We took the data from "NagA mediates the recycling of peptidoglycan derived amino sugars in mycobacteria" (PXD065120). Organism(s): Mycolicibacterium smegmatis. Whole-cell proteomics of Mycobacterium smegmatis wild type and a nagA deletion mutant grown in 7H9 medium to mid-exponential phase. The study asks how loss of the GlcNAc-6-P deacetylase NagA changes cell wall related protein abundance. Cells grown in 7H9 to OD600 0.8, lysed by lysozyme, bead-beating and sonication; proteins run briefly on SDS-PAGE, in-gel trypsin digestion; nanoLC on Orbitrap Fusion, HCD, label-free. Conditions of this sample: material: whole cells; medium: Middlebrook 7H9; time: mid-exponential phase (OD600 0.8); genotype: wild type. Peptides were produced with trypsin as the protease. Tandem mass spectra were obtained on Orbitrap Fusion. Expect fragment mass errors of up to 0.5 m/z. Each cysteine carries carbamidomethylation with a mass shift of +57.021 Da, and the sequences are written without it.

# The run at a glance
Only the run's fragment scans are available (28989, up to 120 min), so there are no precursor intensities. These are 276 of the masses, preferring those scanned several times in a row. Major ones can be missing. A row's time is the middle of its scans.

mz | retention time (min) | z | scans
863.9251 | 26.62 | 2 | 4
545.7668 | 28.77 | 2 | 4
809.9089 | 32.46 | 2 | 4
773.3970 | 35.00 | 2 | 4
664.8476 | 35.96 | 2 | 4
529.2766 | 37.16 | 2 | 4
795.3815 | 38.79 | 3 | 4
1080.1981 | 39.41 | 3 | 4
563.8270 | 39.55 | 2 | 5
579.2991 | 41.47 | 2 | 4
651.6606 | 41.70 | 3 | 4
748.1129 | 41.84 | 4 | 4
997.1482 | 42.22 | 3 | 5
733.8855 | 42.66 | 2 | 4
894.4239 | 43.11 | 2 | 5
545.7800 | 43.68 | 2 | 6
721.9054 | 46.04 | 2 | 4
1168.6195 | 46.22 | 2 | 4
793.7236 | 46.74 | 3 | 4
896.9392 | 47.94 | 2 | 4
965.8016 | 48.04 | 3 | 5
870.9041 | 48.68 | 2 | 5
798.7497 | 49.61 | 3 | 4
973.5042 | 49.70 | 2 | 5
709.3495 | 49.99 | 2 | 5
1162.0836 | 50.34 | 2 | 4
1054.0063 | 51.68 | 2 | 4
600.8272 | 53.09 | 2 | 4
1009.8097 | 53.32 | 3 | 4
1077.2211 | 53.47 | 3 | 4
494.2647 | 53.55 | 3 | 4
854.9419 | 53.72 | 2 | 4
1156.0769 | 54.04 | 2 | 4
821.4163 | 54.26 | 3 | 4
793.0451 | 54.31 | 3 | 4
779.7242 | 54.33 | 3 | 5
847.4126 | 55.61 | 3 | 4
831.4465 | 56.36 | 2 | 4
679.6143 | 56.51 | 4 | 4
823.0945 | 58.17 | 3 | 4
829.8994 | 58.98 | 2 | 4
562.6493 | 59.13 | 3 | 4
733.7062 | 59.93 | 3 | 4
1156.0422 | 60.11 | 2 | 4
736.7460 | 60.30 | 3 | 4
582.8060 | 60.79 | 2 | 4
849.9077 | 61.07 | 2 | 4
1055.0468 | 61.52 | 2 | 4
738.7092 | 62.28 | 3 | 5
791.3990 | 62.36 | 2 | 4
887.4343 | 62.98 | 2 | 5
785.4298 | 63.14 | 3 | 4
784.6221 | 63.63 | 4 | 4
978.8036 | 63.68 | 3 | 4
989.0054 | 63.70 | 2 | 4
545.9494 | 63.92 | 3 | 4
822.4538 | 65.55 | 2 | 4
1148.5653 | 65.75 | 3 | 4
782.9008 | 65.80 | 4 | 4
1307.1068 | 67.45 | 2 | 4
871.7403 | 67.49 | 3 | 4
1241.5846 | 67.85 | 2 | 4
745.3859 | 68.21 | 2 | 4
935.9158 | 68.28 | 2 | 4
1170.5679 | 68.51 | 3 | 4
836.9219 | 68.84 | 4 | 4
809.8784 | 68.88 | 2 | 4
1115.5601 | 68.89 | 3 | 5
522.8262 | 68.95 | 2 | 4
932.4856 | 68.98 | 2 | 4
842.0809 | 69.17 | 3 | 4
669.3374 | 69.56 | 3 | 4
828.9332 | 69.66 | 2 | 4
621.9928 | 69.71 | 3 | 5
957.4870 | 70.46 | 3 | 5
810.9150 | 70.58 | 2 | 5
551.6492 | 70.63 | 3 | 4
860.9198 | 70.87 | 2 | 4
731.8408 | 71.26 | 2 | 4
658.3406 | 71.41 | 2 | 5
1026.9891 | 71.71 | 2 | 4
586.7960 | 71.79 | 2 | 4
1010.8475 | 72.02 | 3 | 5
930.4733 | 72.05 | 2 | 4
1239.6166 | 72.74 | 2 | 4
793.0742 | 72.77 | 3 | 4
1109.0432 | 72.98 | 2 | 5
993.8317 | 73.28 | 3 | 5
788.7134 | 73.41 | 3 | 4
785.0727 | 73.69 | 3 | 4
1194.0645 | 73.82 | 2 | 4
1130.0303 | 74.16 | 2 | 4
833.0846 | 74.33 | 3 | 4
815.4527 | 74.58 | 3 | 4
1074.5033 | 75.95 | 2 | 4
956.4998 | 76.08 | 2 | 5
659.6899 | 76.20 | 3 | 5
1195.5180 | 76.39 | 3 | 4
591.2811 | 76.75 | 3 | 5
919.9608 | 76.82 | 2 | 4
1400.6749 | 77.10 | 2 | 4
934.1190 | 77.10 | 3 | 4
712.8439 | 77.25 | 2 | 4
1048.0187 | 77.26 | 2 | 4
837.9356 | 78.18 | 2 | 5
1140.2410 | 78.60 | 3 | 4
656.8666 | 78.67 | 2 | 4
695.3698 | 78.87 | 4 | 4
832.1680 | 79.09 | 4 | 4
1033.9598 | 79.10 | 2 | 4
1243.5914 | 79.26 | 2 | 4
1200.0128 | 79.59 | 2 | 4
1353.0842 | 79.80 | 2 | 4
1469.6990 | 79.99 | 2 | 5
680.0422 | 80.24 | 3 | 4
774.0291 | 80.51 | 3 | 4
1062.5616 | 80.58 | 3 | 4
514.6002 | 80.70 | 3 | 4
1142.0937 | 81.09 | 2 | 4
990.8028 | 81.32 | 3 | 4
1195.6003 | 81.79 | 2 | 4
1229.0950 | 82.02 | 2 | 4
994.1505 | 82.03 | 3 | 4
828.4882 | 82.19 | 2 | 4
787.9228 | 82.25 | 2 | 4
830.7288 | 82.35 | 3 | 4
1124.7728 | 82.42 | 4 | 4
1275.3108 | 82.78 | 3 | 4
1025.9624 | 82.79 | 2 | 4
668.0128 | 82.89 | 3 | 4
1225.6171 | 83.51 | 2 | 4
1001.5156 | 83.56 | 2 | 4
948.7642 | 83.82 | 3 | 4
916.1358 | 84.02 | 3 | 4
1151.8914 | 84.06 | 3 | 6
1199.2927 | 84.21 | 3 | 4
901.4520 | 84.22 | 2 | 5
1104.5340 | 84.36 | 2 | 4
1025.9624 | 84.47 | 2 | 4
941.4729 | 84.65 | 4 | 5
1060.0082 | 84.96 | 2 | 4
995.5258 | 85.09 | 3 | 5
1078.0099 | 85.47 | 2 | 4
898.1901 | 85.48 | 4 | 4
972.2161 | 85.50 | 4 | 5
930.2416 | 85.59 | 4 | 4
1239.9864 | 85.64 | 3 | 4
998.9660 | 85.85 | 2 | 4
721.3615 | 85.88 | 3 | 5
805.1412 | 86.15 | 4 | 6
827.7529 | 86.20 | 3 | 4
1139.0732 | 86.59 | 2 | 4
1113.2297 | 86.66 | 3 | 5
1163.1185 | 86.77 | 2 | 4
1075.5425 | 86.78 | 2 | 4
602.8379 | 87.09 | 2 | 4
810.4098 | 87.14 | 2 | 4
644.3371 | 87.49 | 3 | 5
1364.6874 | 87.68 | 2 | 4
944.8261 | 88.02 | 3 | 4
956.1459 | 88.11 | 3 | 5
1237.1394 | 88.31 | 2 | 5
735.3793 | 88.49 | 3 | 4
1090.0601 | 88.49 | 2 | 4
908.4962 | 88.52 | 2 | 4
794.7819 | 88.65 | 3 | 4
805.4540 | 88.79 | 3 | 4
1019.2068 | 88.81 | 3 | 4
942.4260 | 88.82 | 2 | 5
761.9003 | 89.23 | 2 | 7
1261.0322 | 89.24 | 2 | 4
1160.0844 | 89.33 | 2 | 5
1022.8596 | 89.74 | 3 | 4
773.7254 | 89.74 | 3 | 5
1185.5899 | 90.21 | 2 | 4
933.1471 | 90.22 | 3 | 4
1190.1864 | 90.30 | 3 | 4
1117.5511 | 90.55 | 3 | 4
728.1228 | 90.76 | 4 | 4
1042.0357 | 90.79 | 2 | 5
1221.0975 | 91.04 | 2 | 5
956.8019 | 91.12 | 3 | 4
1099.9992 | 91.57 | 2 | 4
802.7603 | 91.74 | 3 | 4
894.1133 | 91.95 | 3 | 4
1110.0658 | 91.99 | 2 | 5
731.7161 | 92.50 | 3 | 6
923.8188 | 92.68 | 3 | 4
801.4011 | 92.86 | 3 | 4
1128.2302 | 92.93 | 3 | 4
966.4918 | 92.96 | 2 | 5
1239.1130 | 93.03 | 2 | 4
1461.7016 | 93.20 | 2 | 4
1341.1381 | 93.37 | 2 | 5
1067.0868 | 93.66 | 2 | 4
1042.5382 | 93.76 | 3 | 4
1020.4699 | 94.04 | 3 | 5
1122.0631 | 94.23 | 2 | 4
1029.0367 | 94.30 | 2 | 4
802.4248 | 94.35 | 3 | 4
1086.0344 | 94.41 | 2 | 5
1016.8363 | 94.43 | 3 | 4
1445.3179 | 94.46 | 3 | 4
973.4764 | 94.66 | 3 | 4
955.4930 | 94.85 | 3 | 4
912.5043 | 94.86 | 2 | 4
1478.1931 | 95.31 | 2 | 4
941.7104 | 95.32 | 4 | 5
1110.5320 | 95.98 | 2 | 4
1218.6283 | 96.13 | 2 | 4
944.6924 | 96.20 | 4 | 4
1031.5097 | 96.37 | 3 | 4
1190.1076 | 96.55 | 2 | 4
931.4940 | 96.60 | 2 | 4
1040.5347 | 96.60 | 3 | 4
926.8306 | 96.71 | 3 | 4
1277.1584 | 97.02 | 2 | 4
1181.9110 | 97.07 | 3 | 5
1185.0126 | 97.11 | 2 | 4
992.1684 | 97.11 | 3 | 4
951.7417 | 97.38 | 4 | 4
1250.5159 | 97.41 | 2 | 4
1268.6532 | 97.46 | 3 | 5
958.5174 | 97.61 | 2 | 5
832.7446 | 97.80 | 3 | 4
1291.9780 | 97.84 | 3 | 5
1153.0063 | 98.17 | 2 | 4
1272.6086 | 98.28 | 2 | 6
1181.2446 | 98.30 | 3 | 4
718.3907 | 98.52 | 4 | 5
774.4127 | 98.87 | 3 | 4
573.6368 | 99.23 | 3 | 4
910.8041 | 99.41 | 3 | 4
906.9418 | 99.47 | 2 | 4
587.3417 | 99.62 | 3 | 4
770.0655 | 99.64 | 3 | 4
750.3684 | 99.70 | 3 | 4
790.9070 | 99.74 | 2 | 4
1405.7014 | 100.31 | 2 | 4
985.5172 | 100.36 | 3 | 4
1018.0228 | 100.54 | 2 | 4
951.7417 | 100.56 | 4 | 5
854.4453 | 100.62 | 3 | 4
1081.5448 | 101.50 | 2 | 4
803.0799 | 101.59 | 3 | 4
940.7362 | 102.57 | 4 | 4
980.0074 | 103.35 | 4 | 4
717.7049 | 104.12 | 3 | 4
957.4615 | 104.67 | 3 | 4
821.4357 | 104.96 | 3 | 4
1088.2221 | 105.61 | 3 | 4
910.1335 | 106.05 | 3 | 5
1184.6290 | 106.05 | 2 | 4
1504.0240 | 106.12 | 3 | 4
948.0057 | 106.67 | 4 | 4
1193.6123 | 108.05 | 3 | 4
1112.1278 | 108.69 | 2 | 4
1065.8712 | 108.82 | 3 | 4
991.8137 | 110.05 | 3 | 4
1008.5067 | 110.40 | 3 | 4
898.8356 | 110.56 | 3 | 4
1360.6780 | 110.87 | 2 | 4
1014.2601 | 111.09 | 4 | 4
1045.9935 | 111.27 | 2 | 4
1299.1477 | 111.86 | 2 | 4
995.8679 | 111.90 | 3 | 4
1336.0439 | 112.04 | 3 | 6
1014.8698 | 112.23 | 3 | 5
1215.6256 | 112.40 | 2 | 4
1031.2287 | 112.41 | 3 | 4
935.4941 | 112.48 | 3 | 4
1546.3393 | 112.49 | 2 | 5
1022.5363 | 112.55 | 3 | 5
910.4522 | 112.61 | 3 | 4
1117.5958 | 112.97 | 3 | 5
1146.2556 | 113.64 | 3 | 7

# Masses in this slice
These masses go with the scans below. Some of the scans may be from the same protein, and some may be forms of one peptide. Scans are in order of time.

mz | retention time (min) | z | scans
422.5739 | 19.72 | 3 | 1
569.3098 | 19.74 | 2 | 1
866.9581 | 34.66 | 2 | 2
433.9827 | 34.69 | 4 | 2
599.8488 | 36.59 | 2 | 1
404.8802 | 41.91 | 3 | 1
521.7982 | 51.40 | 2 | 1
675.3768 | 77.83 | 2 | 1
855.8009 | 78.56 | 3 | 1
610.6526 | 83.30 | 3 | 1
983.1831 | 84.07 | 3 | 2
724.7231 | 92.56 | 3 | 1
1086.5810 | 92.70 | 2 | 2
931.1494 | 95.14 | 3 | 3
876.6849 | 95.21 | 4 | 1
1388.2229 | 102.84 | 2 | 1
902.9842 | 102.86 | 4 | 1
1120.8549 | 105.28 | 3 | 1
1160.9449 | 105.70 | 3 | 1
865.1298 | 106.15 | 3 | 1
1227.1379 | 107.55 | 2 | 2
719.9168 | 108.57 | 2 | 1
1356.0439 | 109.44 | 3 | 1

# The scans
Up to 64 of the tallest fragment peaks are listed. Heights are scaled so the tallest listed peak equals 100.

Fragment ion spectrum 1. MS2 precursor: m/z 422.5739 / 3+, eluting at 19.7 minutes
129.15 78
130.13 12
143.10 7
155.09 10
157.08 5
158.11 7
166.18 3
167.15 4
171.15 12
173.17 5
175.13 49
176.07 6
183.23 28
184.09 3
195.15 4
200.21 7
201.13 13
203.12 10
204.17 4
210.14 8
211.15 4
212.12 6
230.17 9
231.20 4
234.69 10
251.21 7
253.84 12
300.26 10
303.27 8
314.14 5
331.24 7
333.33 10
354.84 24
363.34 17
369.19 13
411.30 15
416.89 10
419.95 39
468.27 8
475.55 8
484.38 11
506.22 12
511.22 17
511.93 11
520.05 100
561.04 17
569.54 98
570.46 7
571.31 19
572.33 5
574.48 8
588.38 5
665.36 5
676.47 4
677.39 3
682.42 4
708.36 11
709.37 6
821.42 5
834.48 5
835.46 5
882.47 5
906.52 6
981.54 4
Candidate sequences:
  KVAELHEQRR [99%]
Peak labels: y1-17 = 158.11, y2(2+) = 166.18, y1 = 175.13, a2 = 200.21, b2-18 = 210.14, y3(2+) = 230.17, y2 = 331.24, y5(2+) = 363.34, precursor-18(3+) = 416.89, y6(2+) = 419.95, b8(2+) = 468.27, y7(2+) = 484.38, y8(2+) = 520.05, y9(2+) = 569.54, y4-17 = 571.31, y4-17+i = 572.33, y4 = 588.38, y5-17 = 708.36, y5-17+i = 709.37

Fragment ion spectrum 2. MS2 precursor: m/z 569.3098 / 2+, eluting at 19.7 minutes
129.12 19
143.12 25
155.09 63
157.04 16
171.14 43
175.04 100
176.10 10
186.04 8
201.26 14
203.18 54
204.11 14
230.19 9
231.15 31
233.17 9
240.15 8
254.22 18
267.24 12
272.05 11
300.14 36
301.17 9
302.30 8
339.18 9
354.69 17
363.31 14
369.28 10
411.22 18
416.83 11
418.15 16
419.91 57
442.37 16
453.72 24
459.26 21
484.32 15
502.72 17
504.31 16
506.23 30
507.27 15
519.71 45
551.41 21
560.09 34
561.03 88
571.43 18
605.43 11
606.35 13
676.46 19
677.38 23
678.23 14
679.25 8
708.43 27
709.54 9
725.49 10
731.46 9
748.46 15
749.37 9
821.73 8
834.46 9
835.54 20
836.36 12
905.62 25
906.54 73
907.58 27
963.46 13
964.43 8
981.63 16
Compared with scan 1, this peptide measures about 128.09 Da lighter. The peaks in common include that scan's y1, y5(2+), y6(2+), y7(2+) and y8(2+).
Candidate sequences:
  VAELHEQRR [99%]
Peak labels: a2 = 143.12, y1-18 = 157.04, b2 = 171.14, y1 = 175.04, a3 = 272.05, b3 = 300.14, y5(2+) = 363.31, y6(2+) = 419.91, y3 = 459.26, y7(2+) = 484.32, y8(2+) = 519.71, precursor-18(2+) = 560.09, y5 = 725.49, b8 = 963.46, b8+i = 964.43

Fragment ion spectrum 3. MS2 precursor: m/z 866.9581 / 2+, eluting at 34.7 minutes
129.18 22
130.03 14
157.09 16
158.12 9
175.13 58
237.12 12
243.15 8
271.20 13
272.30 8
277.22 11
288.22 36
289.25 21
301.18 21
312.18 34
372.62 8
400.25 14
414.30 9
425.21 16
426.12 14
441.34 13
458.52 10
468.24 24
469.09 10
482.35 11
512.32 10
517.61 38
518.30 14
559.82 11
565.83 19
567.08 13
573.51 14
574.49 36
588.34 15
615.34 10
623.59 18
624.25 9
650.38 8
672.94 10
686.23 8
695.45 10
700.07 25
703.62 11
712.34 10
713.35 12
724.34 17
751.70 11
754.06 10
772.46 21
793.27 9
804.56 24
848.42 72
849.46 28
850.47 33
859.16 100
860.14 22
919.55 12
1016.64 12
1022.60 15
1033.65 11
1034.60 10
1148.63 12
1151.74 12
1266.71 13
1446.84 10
Candidate sequences:
  SSHRDEHLALVAELR [99%]
Peak labels: b2-18 or y1-18 = 157.09, y1 or b2 = 175.13, y2-17 = 271.20, y2 = 288.22, b3 = 312.18, y3-17 = 400.25, b7(2+) = 425.21, b4 = 468.24, b4+i = 469.09, b9(2+) = 517.61, b6 = 712.34

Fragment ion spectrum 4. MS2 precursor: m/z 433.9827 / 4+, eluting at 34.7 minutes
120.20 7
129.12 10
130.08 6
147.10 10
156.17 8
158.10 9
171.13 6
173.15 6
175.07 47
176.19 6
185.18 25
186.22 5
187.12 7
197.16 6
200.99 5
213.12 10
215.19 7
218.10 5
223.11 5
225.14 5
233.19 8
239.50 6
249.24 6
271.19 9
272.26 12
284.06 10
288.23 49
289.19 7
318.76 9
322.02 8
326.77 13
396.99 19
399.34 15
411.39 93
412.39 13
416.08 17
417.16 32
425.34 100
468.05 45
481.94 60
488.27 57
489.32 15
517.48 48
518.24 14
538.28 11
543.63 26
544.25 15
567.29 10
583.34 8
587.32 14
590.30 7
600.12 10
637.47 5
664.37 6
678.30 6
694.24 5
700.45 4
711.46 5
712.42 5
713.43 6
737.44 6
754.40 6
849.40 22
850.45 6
The same neutral mass as scan 3, at another charge and at about the same time. The peaks in common include that scan's b6, b7(2+), b9(2+) and y2.
Candidate sequences:
  SSHRDEHLALVAELR [99%]
Peak labels: a2 = 147.10, y1-17 = 158.10, y1 or b2 = 175.07, y2-17 = 271.19, a3 or b7(3+) = 284.06, y2 = 288.23, b11(3+) or b7-18(2+) = 416.08, y3 = 417.16, b7(2+) = 425.34, b8(2+) = 481.94, y4 = 488.27, y4+i = 489.32, b9(2+) = 517.48, b5 = 583.34, y5 = 587.32, b6-18 = 694.24, y6 = 700.45, y12(2+) = 711.46, b6 = 712.42, y7-17 = 754.40, b7 = 849.40, b7+i = 850.45

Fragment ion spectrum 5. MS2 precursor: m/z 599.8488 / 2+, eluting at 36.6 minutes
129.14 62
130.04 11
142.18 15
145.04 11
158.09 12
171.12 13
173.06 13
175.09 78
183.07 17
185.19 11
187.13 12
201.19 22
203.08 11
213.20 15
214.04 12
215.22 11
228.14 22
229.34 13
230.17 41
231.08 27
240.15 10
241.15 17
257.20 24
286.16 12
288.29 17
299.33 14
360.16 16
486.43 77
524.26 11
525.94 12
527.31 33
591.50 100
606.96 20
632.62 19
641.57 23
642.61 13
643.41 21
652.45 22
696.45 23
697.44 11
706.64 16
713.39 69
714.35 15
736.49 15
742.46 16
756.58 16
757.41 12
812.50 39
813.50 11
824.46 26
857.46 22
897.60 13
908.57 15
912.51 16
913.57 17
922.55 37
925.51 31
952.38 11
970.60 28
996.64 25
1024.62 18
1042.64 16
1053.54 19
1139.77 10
Candidate sequences:
  REQLADVIVR [99%]
Peak labels: a1 = 129.14, y1-17 = 158.09, y1 = 175.09, y2-17 = 257.20, b2 = 286.16, y4 = 486.43, b4 = 527.31, b6-17 = 696.45, b6-17+i = 697.44, b6 = 713.39, b6+i = 714.35, b7 = 812.50, b7+i = 813.50, b8-17 = 908.57, y8 = 913.57, b8 = 925.51, a9 = 996.64, b9 = 1024.62, y9 = 1042.64

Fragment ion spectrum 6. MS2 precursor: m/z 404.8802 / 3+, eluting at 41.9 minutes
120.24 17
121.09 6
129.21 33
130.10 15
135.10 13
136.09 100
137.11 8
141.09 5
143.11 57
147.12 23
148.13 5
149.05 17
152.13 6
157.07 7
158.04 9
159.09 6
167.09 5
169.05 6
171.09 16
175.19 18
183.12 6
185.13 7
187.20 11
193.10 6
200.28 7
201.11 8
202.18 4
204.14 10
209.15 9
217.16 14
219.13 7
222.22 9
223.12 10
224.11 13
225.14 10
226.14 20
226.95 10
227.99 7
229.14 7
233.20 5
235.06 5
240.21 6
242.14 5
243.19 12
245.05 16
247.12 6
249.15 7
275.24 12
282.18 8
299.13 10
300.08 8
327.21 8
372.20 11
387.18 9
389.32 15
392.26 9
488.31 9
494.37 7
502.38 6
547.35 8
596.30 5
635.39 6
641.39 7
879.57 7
Candidate sequences:
  YGIDEFVNKK [99%]
Peak labels: Imm-F = 120.24, y1-18 = 129.21, Imm-Y = 136.09, y1 = 147.12, a2 = 193.10, y2 = 275.24, y3-17 = 372.20, y3 = 389.32, y4 = 488.31, y5 = 635.39, y7 = 879.57

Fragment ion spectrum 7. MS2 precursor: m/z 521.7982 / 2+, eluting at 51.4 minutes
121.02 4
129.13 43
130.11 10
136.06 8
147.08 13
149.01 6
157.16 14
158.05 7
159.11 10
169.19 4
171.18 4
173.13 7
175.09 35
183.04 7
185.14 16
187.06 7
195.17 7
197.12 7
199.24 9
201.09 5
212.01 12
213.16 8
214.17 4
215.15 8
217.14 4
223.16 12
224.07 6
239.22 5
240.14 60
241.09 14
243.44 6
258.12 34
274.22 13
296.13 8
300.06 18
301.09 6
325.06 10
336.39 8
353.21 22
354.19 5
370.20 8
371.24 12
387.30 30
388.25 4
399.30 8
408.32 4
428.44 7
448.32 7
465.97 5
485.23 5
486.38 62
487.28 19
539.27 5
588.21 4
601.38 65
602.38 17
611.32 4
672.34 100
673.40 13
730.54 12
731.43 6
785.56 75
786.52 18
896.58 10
Compared with scan 5, this peptide measures about 156.10 Da lighter. Shared peaks include that scan's y1 and y4. Moved by the same mass: that scan's b4 to 371.24 (b3 here).
Candidate sequences:
  EQLADVIVR [99%]
Peak labels: y1-18 = 157.16, y1 = 175.09, b2-18 = 240.14, b2 = 258.12, y2 = 274.22, b3-18 = 353.21, y3-17 = 370.20, b3 = 371.24, y3 = 387.30, y3+i = 388.25, y4 = 486.38, y4+i = 487.28, b5-18 = 539.27, y5 = 601.38, y5+i = 602.38, y6 = 672.34, y6+i = 673.40, y7 = 785.56, y7+i = 786.52, y8-17 = 896.58

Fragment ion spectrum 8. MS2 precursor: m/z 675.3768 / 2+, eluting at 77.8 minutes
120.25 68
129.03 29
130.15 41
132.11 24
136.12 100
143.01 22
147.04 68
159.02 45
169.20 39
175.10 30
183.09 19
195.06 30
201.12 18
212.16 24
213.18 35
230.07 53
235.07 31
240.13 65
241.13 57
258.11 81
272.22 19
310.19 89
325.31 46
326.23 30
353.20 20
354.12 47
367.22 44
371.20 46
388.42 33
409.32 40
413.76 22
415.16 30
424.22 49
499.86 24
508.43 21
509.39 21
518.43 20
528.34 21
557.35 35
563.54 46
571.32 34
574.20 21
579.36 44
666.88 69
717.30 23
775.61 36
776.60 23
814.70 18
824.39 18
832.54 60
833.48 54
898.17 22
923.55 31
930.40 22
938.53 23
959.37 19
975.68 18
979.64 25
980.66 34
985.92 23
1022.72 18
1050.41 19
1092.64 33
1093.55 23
Candidate sequences:
  QELFGPVAVVYK [99%]
Peak labels: Imm-F = 120.25, y1-18 = 129.03, Imm-Y = 136.12, y1 = 147.04, a2 = 230.07, b2-18 = 240.13, b2 = 258.11, y2 = 310.19, b3-18 = 353.20, b3 = 371.20, y7(2+) = 388.42, y3 = 409.32, y4 = 508.43, b5-18 = 557.35, y5 = 579.36, y7 = 775.61, y7+i = 776.60, b8-18 = 824.39, y8 = 832.54, b9-18 = 923.55, y9 = 979.64, y10 = 1092.64, y10+i = 1093.55

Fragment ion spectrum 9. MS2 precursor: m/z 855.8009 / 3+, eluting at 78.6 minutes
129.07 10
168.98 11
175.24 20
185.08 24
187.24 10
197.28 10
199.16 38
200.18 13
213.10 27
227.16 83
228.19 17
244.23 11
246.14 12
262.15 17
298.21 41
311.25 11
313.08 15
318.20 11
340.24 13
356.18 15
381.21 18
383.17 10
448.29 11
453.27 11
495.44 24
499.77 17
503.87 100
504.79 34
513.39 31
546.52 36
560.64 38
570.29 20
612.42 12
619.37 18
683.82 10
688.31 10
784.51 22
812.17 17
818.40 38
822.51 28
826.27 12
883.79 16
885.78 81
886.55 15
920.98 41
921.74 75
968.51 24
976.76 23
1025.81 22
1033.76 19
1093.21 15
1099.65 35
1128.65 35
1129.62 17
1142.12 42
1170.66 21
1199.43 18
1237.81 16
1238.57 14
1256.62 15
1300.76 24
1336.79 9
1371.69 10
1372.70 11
Candidate sequences:
  LLAAGEGIAPLSSEQAAVRLEDQVK [90%]
Peak labels: y1-18 = 129.07, a2 = 199.16, b2 = 227.16, y2 = 246.14, b3 = 298.21, y3-18 = 356.18, b7 = 612.42, y24(3+) = 818.40, y16(2+) = 885.78, y17(2+) = 920.98, y8-18 or y18-18(2+) = 968.51, y10 = 1128.65, y10+i = 1129.62, y11 = 1256.62

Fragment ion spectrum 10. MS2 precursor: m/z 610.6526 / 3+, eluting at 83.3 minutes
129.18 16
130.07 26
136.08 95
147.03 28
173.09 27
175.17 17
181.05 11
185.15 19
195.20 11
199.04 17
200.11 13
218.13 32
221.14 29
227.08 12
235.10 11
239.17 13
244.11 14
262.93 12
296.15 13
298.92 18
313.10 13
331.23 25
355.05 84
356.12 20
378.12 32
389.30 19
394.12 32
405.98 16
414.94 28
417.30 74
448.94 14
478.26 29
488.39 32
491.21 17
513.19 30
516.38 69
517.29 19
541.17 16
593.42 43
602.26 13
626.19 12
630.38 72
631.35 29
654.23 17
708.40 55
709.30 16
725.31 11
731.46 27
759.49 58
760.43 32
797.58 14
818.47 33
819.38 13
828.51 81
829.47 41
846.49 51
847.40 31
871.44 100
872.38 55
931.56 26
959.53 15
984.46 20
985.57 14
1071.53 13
Candidate sequences:
  RFIVNESIYDDFLAK [99%]
Peak labels: a1 or y1-18 = 129.18, Imm-Y = 136.08, y1 = 147.03, y2 = 218.13, y3 = 331.23, a3 = 389.30, b7-18(2+) = 414.94, b3 = 417.30, y4 = 478.26, b4 = 516.38, b4+i = 517.29, y5 = 593.42, b5 = 630.38, b5+i = 631.35, y6 = 708.40, y6+i = 709.30, a6 = 731.46, b6 = 759.49, b6+i = 760.43, b7-18 or y14-18(2+) = 828.51, b7 = 846.49, b7+i = 847.40, y7 = 871.44, y7+i = 872.38, b8 = 959.53, y8 = 984.46, y8+i = 985.57, y9 = 1071.53

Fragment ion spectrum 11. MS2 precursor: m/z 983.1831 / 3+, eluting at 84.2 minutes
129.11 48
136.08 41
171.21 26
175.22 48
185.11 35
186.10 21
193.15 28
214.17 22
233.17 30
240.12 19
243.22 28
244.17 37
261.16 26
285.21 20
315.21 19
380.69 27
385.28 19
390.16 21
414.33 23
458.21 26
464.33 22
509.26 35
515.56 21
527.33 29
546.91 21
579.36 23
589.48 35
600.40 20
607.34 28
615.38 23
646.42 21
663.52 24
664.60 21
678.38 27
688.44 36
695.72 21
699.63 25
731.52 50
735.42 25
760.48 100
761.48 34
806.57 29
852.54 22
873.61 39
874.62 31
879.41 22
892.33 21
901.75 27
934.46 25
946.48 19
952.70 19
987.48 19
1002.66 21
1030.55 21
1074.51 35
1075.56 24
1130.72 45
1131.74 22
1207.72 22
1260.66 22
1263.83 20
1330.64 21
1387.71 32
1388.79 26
Candidate sequences:
  VADKIEAGM(+15.99)VFVNAVGAEGAELPFGGVKR [99%]
Peak labels: b2 = 171.21, y1 = 175.22, y2-18 = 285.21, y3-17 = 385.28, b4 = 414.33, b5-18 = 509.26, b5 = 527.33, b11(2+) = 589.48, y6-17 = 646.42, y6 = 663.52, b14(2+) = 731.52, y7 = 760.48, y7+i = 761.48, y8 = 873.61, y9 = 1002.66, b10 = 1030.55, y11 = 1130.72, y11+i = 1131.74, b24-18(2+) = 1207.72, y13 = 1330.64, y14 or b28(2+) = 1387.71

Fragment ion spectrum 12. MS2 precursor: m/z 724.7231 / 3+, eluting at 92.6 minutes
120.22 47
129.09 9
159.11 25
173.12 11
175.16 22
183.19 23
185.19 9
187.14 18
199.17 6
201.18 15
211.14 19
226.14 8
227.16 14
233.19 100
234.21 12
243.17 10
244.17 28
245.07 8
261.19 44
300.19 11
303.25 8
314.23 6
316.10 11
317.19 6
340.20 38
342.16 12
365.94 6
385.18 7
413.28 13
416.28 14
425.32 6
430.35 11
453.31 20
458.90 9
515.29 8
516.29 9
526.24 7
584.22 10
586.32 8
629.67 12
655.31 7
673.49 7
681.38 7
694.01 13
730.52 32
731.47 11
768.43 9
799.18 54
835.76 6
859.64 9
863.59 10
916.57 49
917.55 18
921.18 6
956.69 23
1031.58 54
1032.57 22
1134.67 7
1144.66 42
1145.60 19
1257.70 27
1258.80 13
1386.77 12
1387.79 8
Candidate sequences:
  FLADEPIELLDGEGSAVIKR [99%]
Peak labels: Imm-F = 120.22, y1 = 175.16, a2 = 233.19, b2-18 = 243.17, b2 = 261.19, y2 = 303.25, b3-18 = 314.23, y7(2+) = 365.94, y3 = 416.28, y8(2+) = 430.35, y9(2+) = 458.90, y10(2+) = 516.29, y5 = 586.32, y12(2+) = 629.67, b6-18 = 655.31, y6 = 673.49, y13(2+) = 694.01, y7 = 730.52, y7+i = 731.47, b7-18 = 768.43, y15(2+) = 799.18, y8 = 859.64, y16(2+) = 863.59, y9 = 916.57, y9+i = 917.55, y17(2+) = 921.18, y18(2+) = 956.69, y10 = 1031.58, y10+i = 1032.57, y11 = 1144.66, y11+i = 1145.60, y12 = 1257.70, y12+i = 1258.80, y13 = 1386.77, y13+i = 1387.79

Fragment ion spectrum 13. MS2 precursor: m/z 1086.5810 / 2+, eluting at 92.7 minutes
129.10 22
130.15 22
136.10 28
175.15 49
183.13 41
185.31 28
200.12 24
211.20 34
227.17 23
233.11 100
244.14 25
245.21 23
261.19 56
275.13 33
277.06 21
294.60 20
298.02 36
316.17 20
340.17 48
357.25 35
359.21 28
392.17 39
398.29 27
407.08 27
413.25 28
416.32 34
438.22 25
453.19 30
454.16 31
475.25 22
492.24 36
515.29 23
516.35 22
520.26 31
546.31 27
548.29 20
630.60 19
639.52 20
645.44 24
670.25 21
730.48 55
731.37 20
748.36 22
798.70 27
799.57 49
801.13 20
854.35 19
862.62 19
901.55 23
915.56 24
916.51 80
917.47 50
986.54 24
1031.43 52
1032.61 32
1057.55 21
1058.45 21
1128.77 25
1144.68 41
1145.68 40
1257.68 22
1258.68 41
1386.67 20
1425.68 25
Same neutral mass as scan 12, in a different charge state and at about the same time. Shared peaks include that scan's y1, y3, y7, y9, y10, y11, y12 and y13.
Candidate sequences:
  FLADEPIELLDGEGSAVIKR [99%]
Peak labels: y1 = 175.15, a2 = 233.11, b2-17 = 244.14, b2 = 261.19, y3-18 = 398.29, y3 = 416.32, y4 = 515.29, a5 = 548.29, a6 = 645.44, y7 = 730.48, y7+i = 731.37, b8 = 915.56, y9 = 916.51, y9+i = 917.47, y10 = 1031.43, y10+i = 1032.61, y11 = 1144.68, y12 = 1257.68, y13 = 1386.67

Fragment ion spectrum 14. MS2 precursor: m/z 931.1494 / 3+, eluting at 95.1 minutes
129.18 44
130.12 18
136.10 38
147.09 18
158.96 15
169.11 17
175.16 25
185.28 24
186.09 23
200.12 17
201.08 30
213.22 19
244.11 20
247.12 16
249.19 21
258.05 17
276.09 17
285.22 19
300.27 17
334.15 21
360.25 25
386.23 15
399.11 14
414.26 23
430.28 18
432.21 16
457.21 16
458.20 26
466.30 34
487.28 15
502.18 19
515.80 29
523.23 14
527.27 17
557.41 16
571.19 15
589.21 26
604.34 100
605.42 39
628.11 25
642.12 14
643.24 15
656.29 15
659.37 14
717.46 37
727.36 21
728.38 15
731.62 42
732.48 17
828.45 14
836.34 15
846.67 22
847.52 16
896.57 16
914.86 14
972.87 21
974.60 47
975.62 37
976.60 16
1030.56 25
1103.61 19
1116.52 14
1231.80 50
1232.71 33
Against scan 11, this peptide measures about 156.10 Da lighter. Recurring here: scan 11's b4, b5, b10 and b14(2+). Shifted by that mass: that scan's y7 to 604.34 (y6 here), y8 to 717.46 (y7 here), y11 to 974.60 (y10 here).
Candidate sequences:
  VADKIEAGM(+15.99)VFVNAVGAEGAELPFGGVK [99%]
Peak labels: y1-18 = 129.18, y1 = 147.09, y3-18 = 285.22, y4 = 360.25, a4 = 386.23, b4 = 414.26, b9(2+) = 466.30, b10(2+) = 515.80, b5 = 527.27, y6 = 604.34, y6+i = 605.42, y7 = 717.46, b7 = 727.36, b14(2+) = 731.62, y8-18 = 828.45, y10 = 974.60, y10+i = 975.62, b10 = 1030.56, y11 = 1103.61, y13 = 1231.80, y13+i = 1232.71

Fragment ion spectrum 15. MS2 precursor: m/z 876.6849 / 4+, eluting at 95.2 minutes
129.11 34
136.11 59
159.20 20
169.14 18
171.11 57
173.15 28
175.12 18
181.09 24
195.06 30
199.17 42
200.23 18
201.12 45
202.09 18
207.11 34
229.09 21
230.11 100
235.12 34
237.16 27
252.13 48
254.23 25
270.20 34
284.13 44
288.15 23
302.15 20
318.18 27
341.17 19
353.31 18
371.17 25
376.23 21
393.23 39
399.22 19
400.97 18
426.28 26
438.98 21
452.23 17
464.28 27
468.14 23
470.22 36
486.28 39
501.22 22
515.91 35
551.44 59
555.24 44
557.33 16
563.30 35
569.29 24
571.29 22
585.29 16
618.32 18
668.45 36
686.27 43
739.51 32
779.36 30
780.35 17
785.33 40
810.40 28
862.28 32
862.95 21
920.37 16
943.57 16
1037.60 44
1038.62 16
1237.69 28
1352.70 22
Candidate sequences:
  TQYAVTDPATAEVVATYPTATDAEVQAAIEAAHK [99%]
Peak labels: y1-18 = 129.11, Imm-Y = 136.11, b2 = 230.11, y2 = 284.13, b3-17 = 376.23, b3 = 393.23, y4 = 426.28, b4 = 464.28, y5 = 555.24, b5 = 563.30, y6 = 668.45, y7 = 739.51, b7 = 779.36, b7+i = 780.35, y8 = 810.40, y17(2+) = 862.28, y18(2+) = 943.57, y10 = 1037.60, y10+i = 1038.62, y12 = 1237.69, y13 = 1352.70

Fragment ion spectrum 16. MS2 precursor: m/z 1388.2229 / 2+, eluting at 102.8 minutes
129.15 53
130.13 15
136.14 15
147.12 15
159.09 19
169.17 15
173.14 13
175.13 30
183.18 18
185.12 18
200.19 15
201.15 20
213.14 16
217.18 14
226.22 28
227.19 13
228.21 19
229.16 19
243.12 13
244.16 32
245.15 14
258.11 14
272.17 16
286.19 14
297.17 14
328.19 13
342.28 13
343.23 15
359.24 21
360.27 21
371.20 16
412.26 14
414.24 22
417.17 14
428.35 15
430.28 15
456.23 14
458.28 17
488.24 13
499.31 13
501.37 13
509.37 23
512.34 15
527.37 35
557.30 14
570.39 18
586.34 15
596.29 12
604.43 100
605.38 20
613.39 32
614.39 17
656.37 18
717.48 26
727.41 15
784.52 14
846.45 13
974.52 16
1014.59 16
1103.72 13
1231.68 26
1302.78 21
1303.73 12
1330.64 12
Relative to scan 14, the neutral mass is about 16.00 Da lighter. The peaks in common include that scan's b7, y1, y4, y6, y7, y10, y11 and y13. Shifted by that mass: scan 14's b10 to 1014.59.
Candidate sequences:
  VADKIEAGMVFVNAVGAEGAELPFGGVK [99%]
Peak labels: y1-18 = 129.15, y1 = 147.12, y2-18 = 228.21, a3 = 258.11, b3 = 286.19, y4-18 = 342.28, y4-17 = 343.23, y4 = 360.27, b4 = 414.24, a5 = 499.31, b5-18 = 509.37, b5 = 527.37, y6-18 = 586.34, y6 = 604.43, y6+i = 605.38, b6 = 656.37, y7 = 717.48, b7 = 727.41, b8 = 784.52, y8 = 846.45, y10 = 974.52, b10 = 1014.59, y11 = 1103.72, y13 = 1231.68, y14 = 1330.64

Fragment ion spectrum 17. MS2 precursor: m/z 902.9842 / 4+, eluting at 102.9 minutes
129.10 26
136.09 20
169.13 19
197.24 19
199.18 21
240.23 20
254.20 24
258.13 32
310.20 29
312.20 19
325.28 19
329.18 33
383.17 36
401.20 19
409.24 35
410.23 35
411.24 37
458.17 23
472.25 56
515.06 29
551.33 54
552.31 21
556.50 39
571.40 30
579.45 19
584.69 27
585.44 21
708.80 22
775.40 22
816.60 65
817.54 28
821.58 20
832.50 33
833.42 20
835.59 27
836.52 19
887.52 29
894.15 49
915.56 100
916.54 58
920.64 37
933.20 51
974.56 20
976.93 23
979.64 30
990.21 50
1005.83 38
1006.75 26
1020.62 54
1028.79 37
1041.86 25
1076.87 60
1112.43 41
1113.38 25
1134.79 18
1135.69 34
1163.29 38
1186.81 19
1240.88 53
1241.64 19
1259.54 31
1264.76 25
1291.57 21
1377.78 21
Against scan 8, this peptide measures about 2259.17 Da heavier. The peaks in common include scan 8's y2, y3, y5, y8 and y9.
Candidate sequences:
  KGAFFPPAVLTGVTEDNPVYRQELFGPVAVVYK [99%]
Peak labels: y1-18 or b3(2+) = 129.10, Imm-Y = 136.09, b2-17 = 169.13, b3-17 = 240.23, y2 = 310.20, y3 = 409.24, b9(2+) = 458.17, b10(2+) = 515.06, b5 = 551.33, b5+i = 552.31, y5 = 579.45, y7 or y20(3+) = 775.40, y8 = 832.50, y8+i = 833.42, a9 = 887.52, b9 = 915.56, b9+i = 916.54, y16(2+) = 933.20, y9 = 979.64, y17(2+) = 990.21, y28(3+) = 1020.62, y19(2+) = 1112.43, b12 = 1186.81, y22(2+) = 1240.88, b23(2+) = 1259.54, y23(2+) = 1291.57

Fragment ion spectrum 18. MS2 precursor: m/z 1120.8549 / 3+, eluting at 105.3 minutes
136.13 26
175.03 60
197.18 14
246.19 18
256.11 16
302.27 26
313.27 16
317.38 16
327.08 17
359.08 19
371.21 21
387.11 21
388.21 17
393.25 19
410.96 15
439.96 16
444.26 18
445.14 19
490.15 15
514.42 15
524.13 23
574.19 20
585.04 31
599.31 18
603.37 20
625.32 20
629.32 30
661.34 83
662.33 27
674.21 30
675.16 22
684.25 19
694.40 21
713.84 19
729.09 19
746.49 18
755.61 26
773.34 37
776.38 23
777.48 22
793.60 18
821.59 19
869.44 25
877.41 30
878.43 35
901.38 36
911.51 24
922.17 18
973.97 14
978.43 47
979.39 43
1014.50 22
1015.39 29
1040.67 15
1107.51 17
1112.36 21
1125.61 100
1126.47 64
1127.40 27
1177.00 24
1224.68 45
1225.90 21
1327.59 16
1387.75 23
Candidate sequences:
  AGSEEEAVQIANDTPFGLGSYVFTTDSEQAAR [99%]
Peak labels: Imm-Y = 136.13, y1 = 175.03, y2 = 246.19, b6(2+) = 302.27, b4-18 = 327.08, y4 = 445.14, y5 = 574.19, b6 = 603.37, y6 = 661.34, y6+i = 662.33, b7 = 674.21, y12(2+) = 694.40, b8 = 773.34, y7 = 776.38, b16-18(2+) = 821.59, y8 = 877.41, b9 = 901.38, y18(2+) = 973.97, y9 = 978.43, b10 = 1014.50, y10-18 = 1107.51, y10 = 1125.61, y10+i = 1126.47, y11 = 1224.68, y12 = 1387.75

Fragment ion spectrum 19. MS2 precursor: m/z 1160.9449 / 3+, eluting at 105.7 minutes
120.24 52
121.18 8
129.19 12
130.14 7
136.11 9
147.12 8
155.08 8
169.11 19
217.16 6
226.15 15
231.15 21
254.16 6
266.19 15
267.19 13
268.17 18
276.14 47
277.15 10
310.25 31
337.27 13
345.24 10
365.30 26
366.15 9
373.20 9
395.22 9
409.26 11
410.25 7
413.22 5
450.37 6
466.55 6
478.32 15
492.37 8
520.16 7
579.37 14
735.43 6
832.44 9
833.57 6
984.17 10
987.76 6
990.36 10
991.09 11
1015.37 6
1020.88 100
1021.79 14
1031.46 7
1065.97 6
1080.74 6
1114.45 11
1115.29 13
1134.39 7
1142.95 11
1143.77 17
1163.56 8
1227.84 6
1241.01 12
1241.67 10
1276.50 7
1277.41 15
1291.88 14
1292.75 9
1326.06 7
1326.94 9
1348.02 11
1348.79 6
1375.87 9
Compared with scan 17, the neutral mass is about 128.09 Da lighter. Recurring here: that scan's y2, y3, y5, y8, y17(2+) and y22(2+).
Candidate sequences:
  GAFFPPAVLTGVTEDNPVYRQELFGPVAVVYK [90%]
Peak labels: Imm-F = 120.24, b2 or y1-18 = 129.19, Imm-Y = 136.11, y1 = 147.12, b3 = 276.14, y2 = 310.25, a4 = 395.22, y3 = 409.26, b5 = 520.16, y5 = 579.37, y8 = 832.44, y17(2+) = 990.36, y22(2+) = 1241.01, y24(2+) = 1348.02

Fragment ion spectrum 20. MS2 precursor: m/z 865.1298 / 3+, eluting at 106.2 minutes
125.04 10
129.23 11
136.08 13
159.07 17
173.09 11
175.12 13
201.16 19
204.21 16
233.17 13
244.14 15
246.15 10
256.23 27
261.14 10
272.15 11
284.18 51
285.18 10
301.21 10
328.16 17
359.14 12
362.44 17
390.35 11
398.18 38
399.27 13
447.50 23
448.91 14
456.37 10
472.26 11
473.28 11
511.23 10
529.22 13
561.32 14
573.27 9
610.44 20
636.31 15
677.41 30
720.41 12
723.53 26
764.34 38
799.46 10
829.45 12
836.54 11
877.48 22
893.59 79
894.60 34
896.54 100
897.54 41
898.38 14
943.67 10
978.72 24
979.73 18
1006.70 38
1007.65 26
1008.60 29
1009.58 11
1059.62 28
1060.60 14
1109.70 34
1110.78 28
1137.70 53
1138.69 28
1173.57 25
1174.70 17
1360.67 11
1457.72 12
Candidate sequences:
  RSPIGVLLGIMPWNYPYYQVAR [99%]
Peak labels: a1 = 129.23, Imm-Y = 136.08, Imm-W = 159.07, y1 = 175.12, b2 = 244.14, y2 = 246.15, b5(2+) = 256.23, b7(2+) = 362.44, b9(2+) = 447.50, y7(2+) = 448.91, b5 = 511.23, b6 = 610.44, y5 = 636.31, b7 = 723.53, y6 = 799.46, b8 = 836.54, b9 = 893.59, b9+i = 894.60, y7 = 896.54, y7+i = 897.54, a10 = 978.72, b10 = 1006.70, b10+i = 1007.65, y8 = 1059.62, y8+i = 1060.60, b11 = 1137.70, b11+i = 1138.69, y9 = 1173.57

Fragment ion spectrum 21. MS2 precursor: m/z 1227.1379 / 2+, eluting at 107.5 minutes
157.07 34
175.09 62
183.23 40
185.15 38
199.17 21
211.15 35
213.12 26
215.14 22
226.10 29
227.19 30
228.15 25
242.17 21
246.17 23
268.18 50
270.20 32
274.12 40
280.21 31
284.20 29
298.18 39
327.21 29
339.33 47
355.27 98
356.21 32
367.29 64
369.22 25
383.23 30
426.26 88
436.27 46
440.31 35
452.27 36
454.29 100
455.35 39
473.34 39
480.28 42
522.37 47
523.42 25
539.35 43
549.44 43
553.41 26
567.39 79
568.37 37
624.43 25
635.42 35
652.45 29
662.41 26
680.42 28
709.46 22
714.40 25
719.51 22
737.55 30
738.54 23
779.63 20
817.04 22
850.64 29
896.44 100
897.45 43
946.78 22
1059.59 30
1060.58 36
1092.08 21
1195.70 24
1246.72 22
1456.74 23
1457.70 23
Against scan 20, the neutral mass is about 140.11 Da lighter. Recurring here: that scan's y1, y2, y7 and y8.
Candidate sequences:
  SPIGVLLGIM(+15.99)PWNYPYYQVAR [99%]
Peak labels: a2 or y1-18 = 157.07, y1 = 175.09, b2 = 185.15, y2 = 246.17, a3 = 270.20, b3-18 = 280.21, b3 = 298.18, a4 or y3-18 = 327.21, b4 = 355.27, b4+i = 356.21, a5 = 426.26, b5-18 = 436.27, b5 = 454.29, b5+i = 455.35, y4 = 473.34, a6 = 539.35, b6-18 = 549.44, b6 = 567.39, b6+i = 568.37, a7 = 652.45, b7-18 = 662.41, b7 = 680.42, a8 = 709.46, b8-18 = 719.51, b8 = 737.55, b9 = 850.64, y7 = 896.44, y7+i = 897.45, y8 = 1059.59, y11 = 1456.74, y11+i = 1457.70

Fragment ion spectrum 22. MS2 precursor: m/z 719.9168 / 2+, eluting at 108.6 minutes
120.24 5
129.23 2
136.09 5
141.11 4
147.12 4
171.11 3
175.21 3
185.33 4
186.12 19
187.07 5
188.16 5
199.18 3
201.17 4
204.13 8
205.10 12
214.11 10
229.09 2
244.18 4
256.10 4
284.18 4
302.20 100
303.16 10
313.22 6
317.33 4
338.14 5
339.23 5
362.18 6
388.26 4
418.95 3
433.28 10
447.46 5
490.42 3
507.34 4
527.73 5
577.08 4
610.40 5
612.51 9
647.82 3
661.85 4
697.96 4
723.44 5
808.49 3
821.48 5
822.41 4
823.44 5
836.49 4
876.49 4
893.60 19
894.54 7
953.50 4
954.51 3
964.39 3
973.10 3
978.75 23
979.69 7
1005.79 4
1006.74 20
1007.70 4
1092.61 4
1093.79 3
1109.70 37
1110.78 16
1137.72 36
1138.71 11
Against scan 20, the neutral mass is about 1154.55 Da lighter. Shared peaks include that scan's b2, b6, b7, b8, b9, b10 and b11.
Candidate sequences:
  RSPIGVLLGIMPW [99%]
Peak labels: a1 = 129.23, y1 = 205.10, b2 = 244.18, y2-18 = 284.18, y2 = 302.20, a3 = 313.22, y3 = 433.28, b6 = 610.40, b7 = 723.44, b8 = 836.49, b9-17 = 876.49, b9 = 893.60, b9+i = 894.54, a10 = 978.75, b10 = 1006.74, b10+i = 1007.70, a11 = 1109.70, b11 = 1137.72, b11+i = 1138.71

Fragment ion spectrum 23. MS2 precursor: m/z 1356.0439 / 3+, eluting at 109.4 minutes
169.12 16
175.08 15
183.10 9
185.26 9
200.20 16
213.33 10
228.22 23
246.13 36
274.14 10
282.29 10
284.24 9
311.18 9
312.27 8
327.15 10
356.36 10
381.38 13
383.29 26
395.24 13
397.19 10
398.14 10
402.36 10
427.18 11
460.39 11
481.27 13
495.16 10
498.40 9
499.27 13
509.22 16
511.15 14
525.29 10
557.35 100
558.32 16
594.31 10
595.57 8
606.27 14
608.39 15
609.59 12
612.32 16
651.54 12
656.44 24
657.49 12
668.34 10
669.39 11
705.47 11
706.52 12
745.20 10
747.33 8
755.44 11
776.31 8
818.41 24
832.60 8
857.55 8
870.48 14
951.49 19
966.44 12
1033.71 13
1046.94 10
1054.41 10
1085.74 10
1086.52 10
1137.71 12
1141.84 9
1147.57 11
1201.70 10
Candidate sequences:
  NIVATLGPAEPPPWQVLPAVDPIADQTELYDVVPVDAR [90%]
Peak labels: y1 = 175.08, a2 = 200.20, b2 or y2-18 = 228.22, y2 = 246.13, b3 = 327.15, b4 = 398.14, y4 = 460.39, b5-18 = 481.27, b5 = 499.27, y5 = 557.35, y5+i = 558.32, b6-18 = 594.31, b6 = 612.32, y6 = 656.44, y6+i = 657.49, b7 = 669.39, y7 = 755.44, y8 = 870.48, b10 = 966.44, y9 = 1033.71

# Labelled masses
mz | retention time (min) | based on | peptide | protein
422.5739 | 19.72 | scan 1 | KVAELHEQRR | [NADP+] succinate-semialdehyde dehydrogenase (A0R678)
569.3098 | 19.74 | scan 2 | VAELHEQRR | [NADP+] succinate-semialdehyde dehydrogenase (A0R678)
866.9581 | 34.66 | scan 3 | SSHRDEHLALVAELR | Carboxyl transferase domain protein (A0R1D9)
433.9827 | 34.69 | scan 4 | SSHRDEHLALVAELR | Carboxyl transferase domain protein (A0R1D9)
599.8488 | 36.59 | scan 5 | REQLADVIVR | [NADP+] succinate-semialdehyde dehydrogenase (A0R678)
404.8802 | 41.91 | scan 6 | YGIDEFVNKK | [NADP+] succinate-semialdehyde dehydrogenase (A0R678)
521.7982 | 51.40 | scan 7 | EQLADVIVR | [NADP+] succinate-semialdehyde dehydrogenase (A0R678)
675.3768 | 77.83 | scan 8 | QELFGPVAVVYK | [NADP+] succinate-semialdehyde dehydrogenase (A0R678)
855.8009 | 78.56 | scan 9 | LLAAGEGIAPLSSEQAAVRLEDQVK | [NADP+] succinate-semialdehyde dehydrogenase (A0R678)
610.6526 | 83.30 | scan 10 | RFIVNESIYDDFLAK | [NADP+] succinate-semialdehyde dehydrogenase (A0R678)
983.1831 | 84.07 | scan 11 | VADKIEAGM(+15.99)VFVNAVGAEGAELPFGGVKR | [NADP+] succinate-semialdehyde dehydrogenase (A0R678)
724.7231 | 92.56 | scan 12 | FLADEPIELLDGEGSAVIKR | [NADP+] succinate-semialdehyde dehydrogenase (A0R678)
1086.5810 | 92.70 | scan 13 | FLADEPIELLDGEGSAVIKR | [NADP+] succinate-semialdehyde dehydrogenase (A0R678)
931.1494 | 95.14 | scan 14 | VADKIEAGM(+15.99)VFVNAVGAEGAELPFGGVK | [NADP+] succinate-semialdehyde dehydrogenase (A0R678)
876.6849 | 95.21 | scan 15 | TQYAVTDPATAEVVATYPTATDAEVQAAIEAAHK | [NADP+] succinate-semialdehyde dehydrogenase (A0R678)
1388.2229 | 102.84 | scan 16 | VADKIEAGMVFVNAVGAEGAELPFGGVK | [NADP+] succinate-semialdehyde dehydrogenase (A0R678)
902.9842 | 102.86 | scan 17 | KGAFFPPAVLTGVTEDNPVYRQELFGPVAVVYK | [NADP+] succinate-semialdehyde dehydrogenase (A0R678)
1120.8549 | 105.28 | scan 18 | AGSEEEAVQIANDTPFGLGSYVFTTDSEQAAR | [NADP+] succinate-semialdehyde dehydrogenase (A0R678)
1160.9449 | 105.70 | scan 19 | GAFFPPAVLTGVTEDNPVYRQELFGPVAVVYK | [NADP+] succinate-semialdehyde dehydrogenase (A0R678)
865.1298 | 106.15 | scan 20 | RSPIGVLLGIMPWNYPYYQVAR | [NADP+] succinate-semialdehyde dehydrogenase (A0R678)
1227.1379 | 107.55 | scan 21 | SPIGVLLGIM(+15.99)PWNYPYYQVAR | [NADP+] succinate-semialdehyde dehydrogenase (A0R678)
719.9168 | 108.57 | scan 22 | RSPIGVLLGIMPW | [NADP+] succinate-semialdehyde dehydrogenase (A0R678)
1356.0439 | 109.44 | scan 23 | NIVATLGPAEPPPWQVLPAVDPIADQTELYDVVPVDAR | Carboxyl transferase domain protein (A0R1D9)

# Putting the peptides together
- Scans 1, 2, 5, 6, 7, 8, 9, 10, 11, 12, 13, 14, 15, 16, 17, 18, 19, 20, 21 and 22: 18 peptides of [NADP+] succinate-semialdehyde dehydrogenase (MSMEG_6452, A0R678). These scans cover residues 4-37, 57-75, 105-145, 273-287, 292-316, 332-425 and 435-444 of its 450 residues.
- Scans 3, 4 and 23: 2 peptides of Carboxyl transferase domain protein (MSMEG_4717, A0R1D9). These scans cover residues 2-16 and 247-284 of its 513 residues.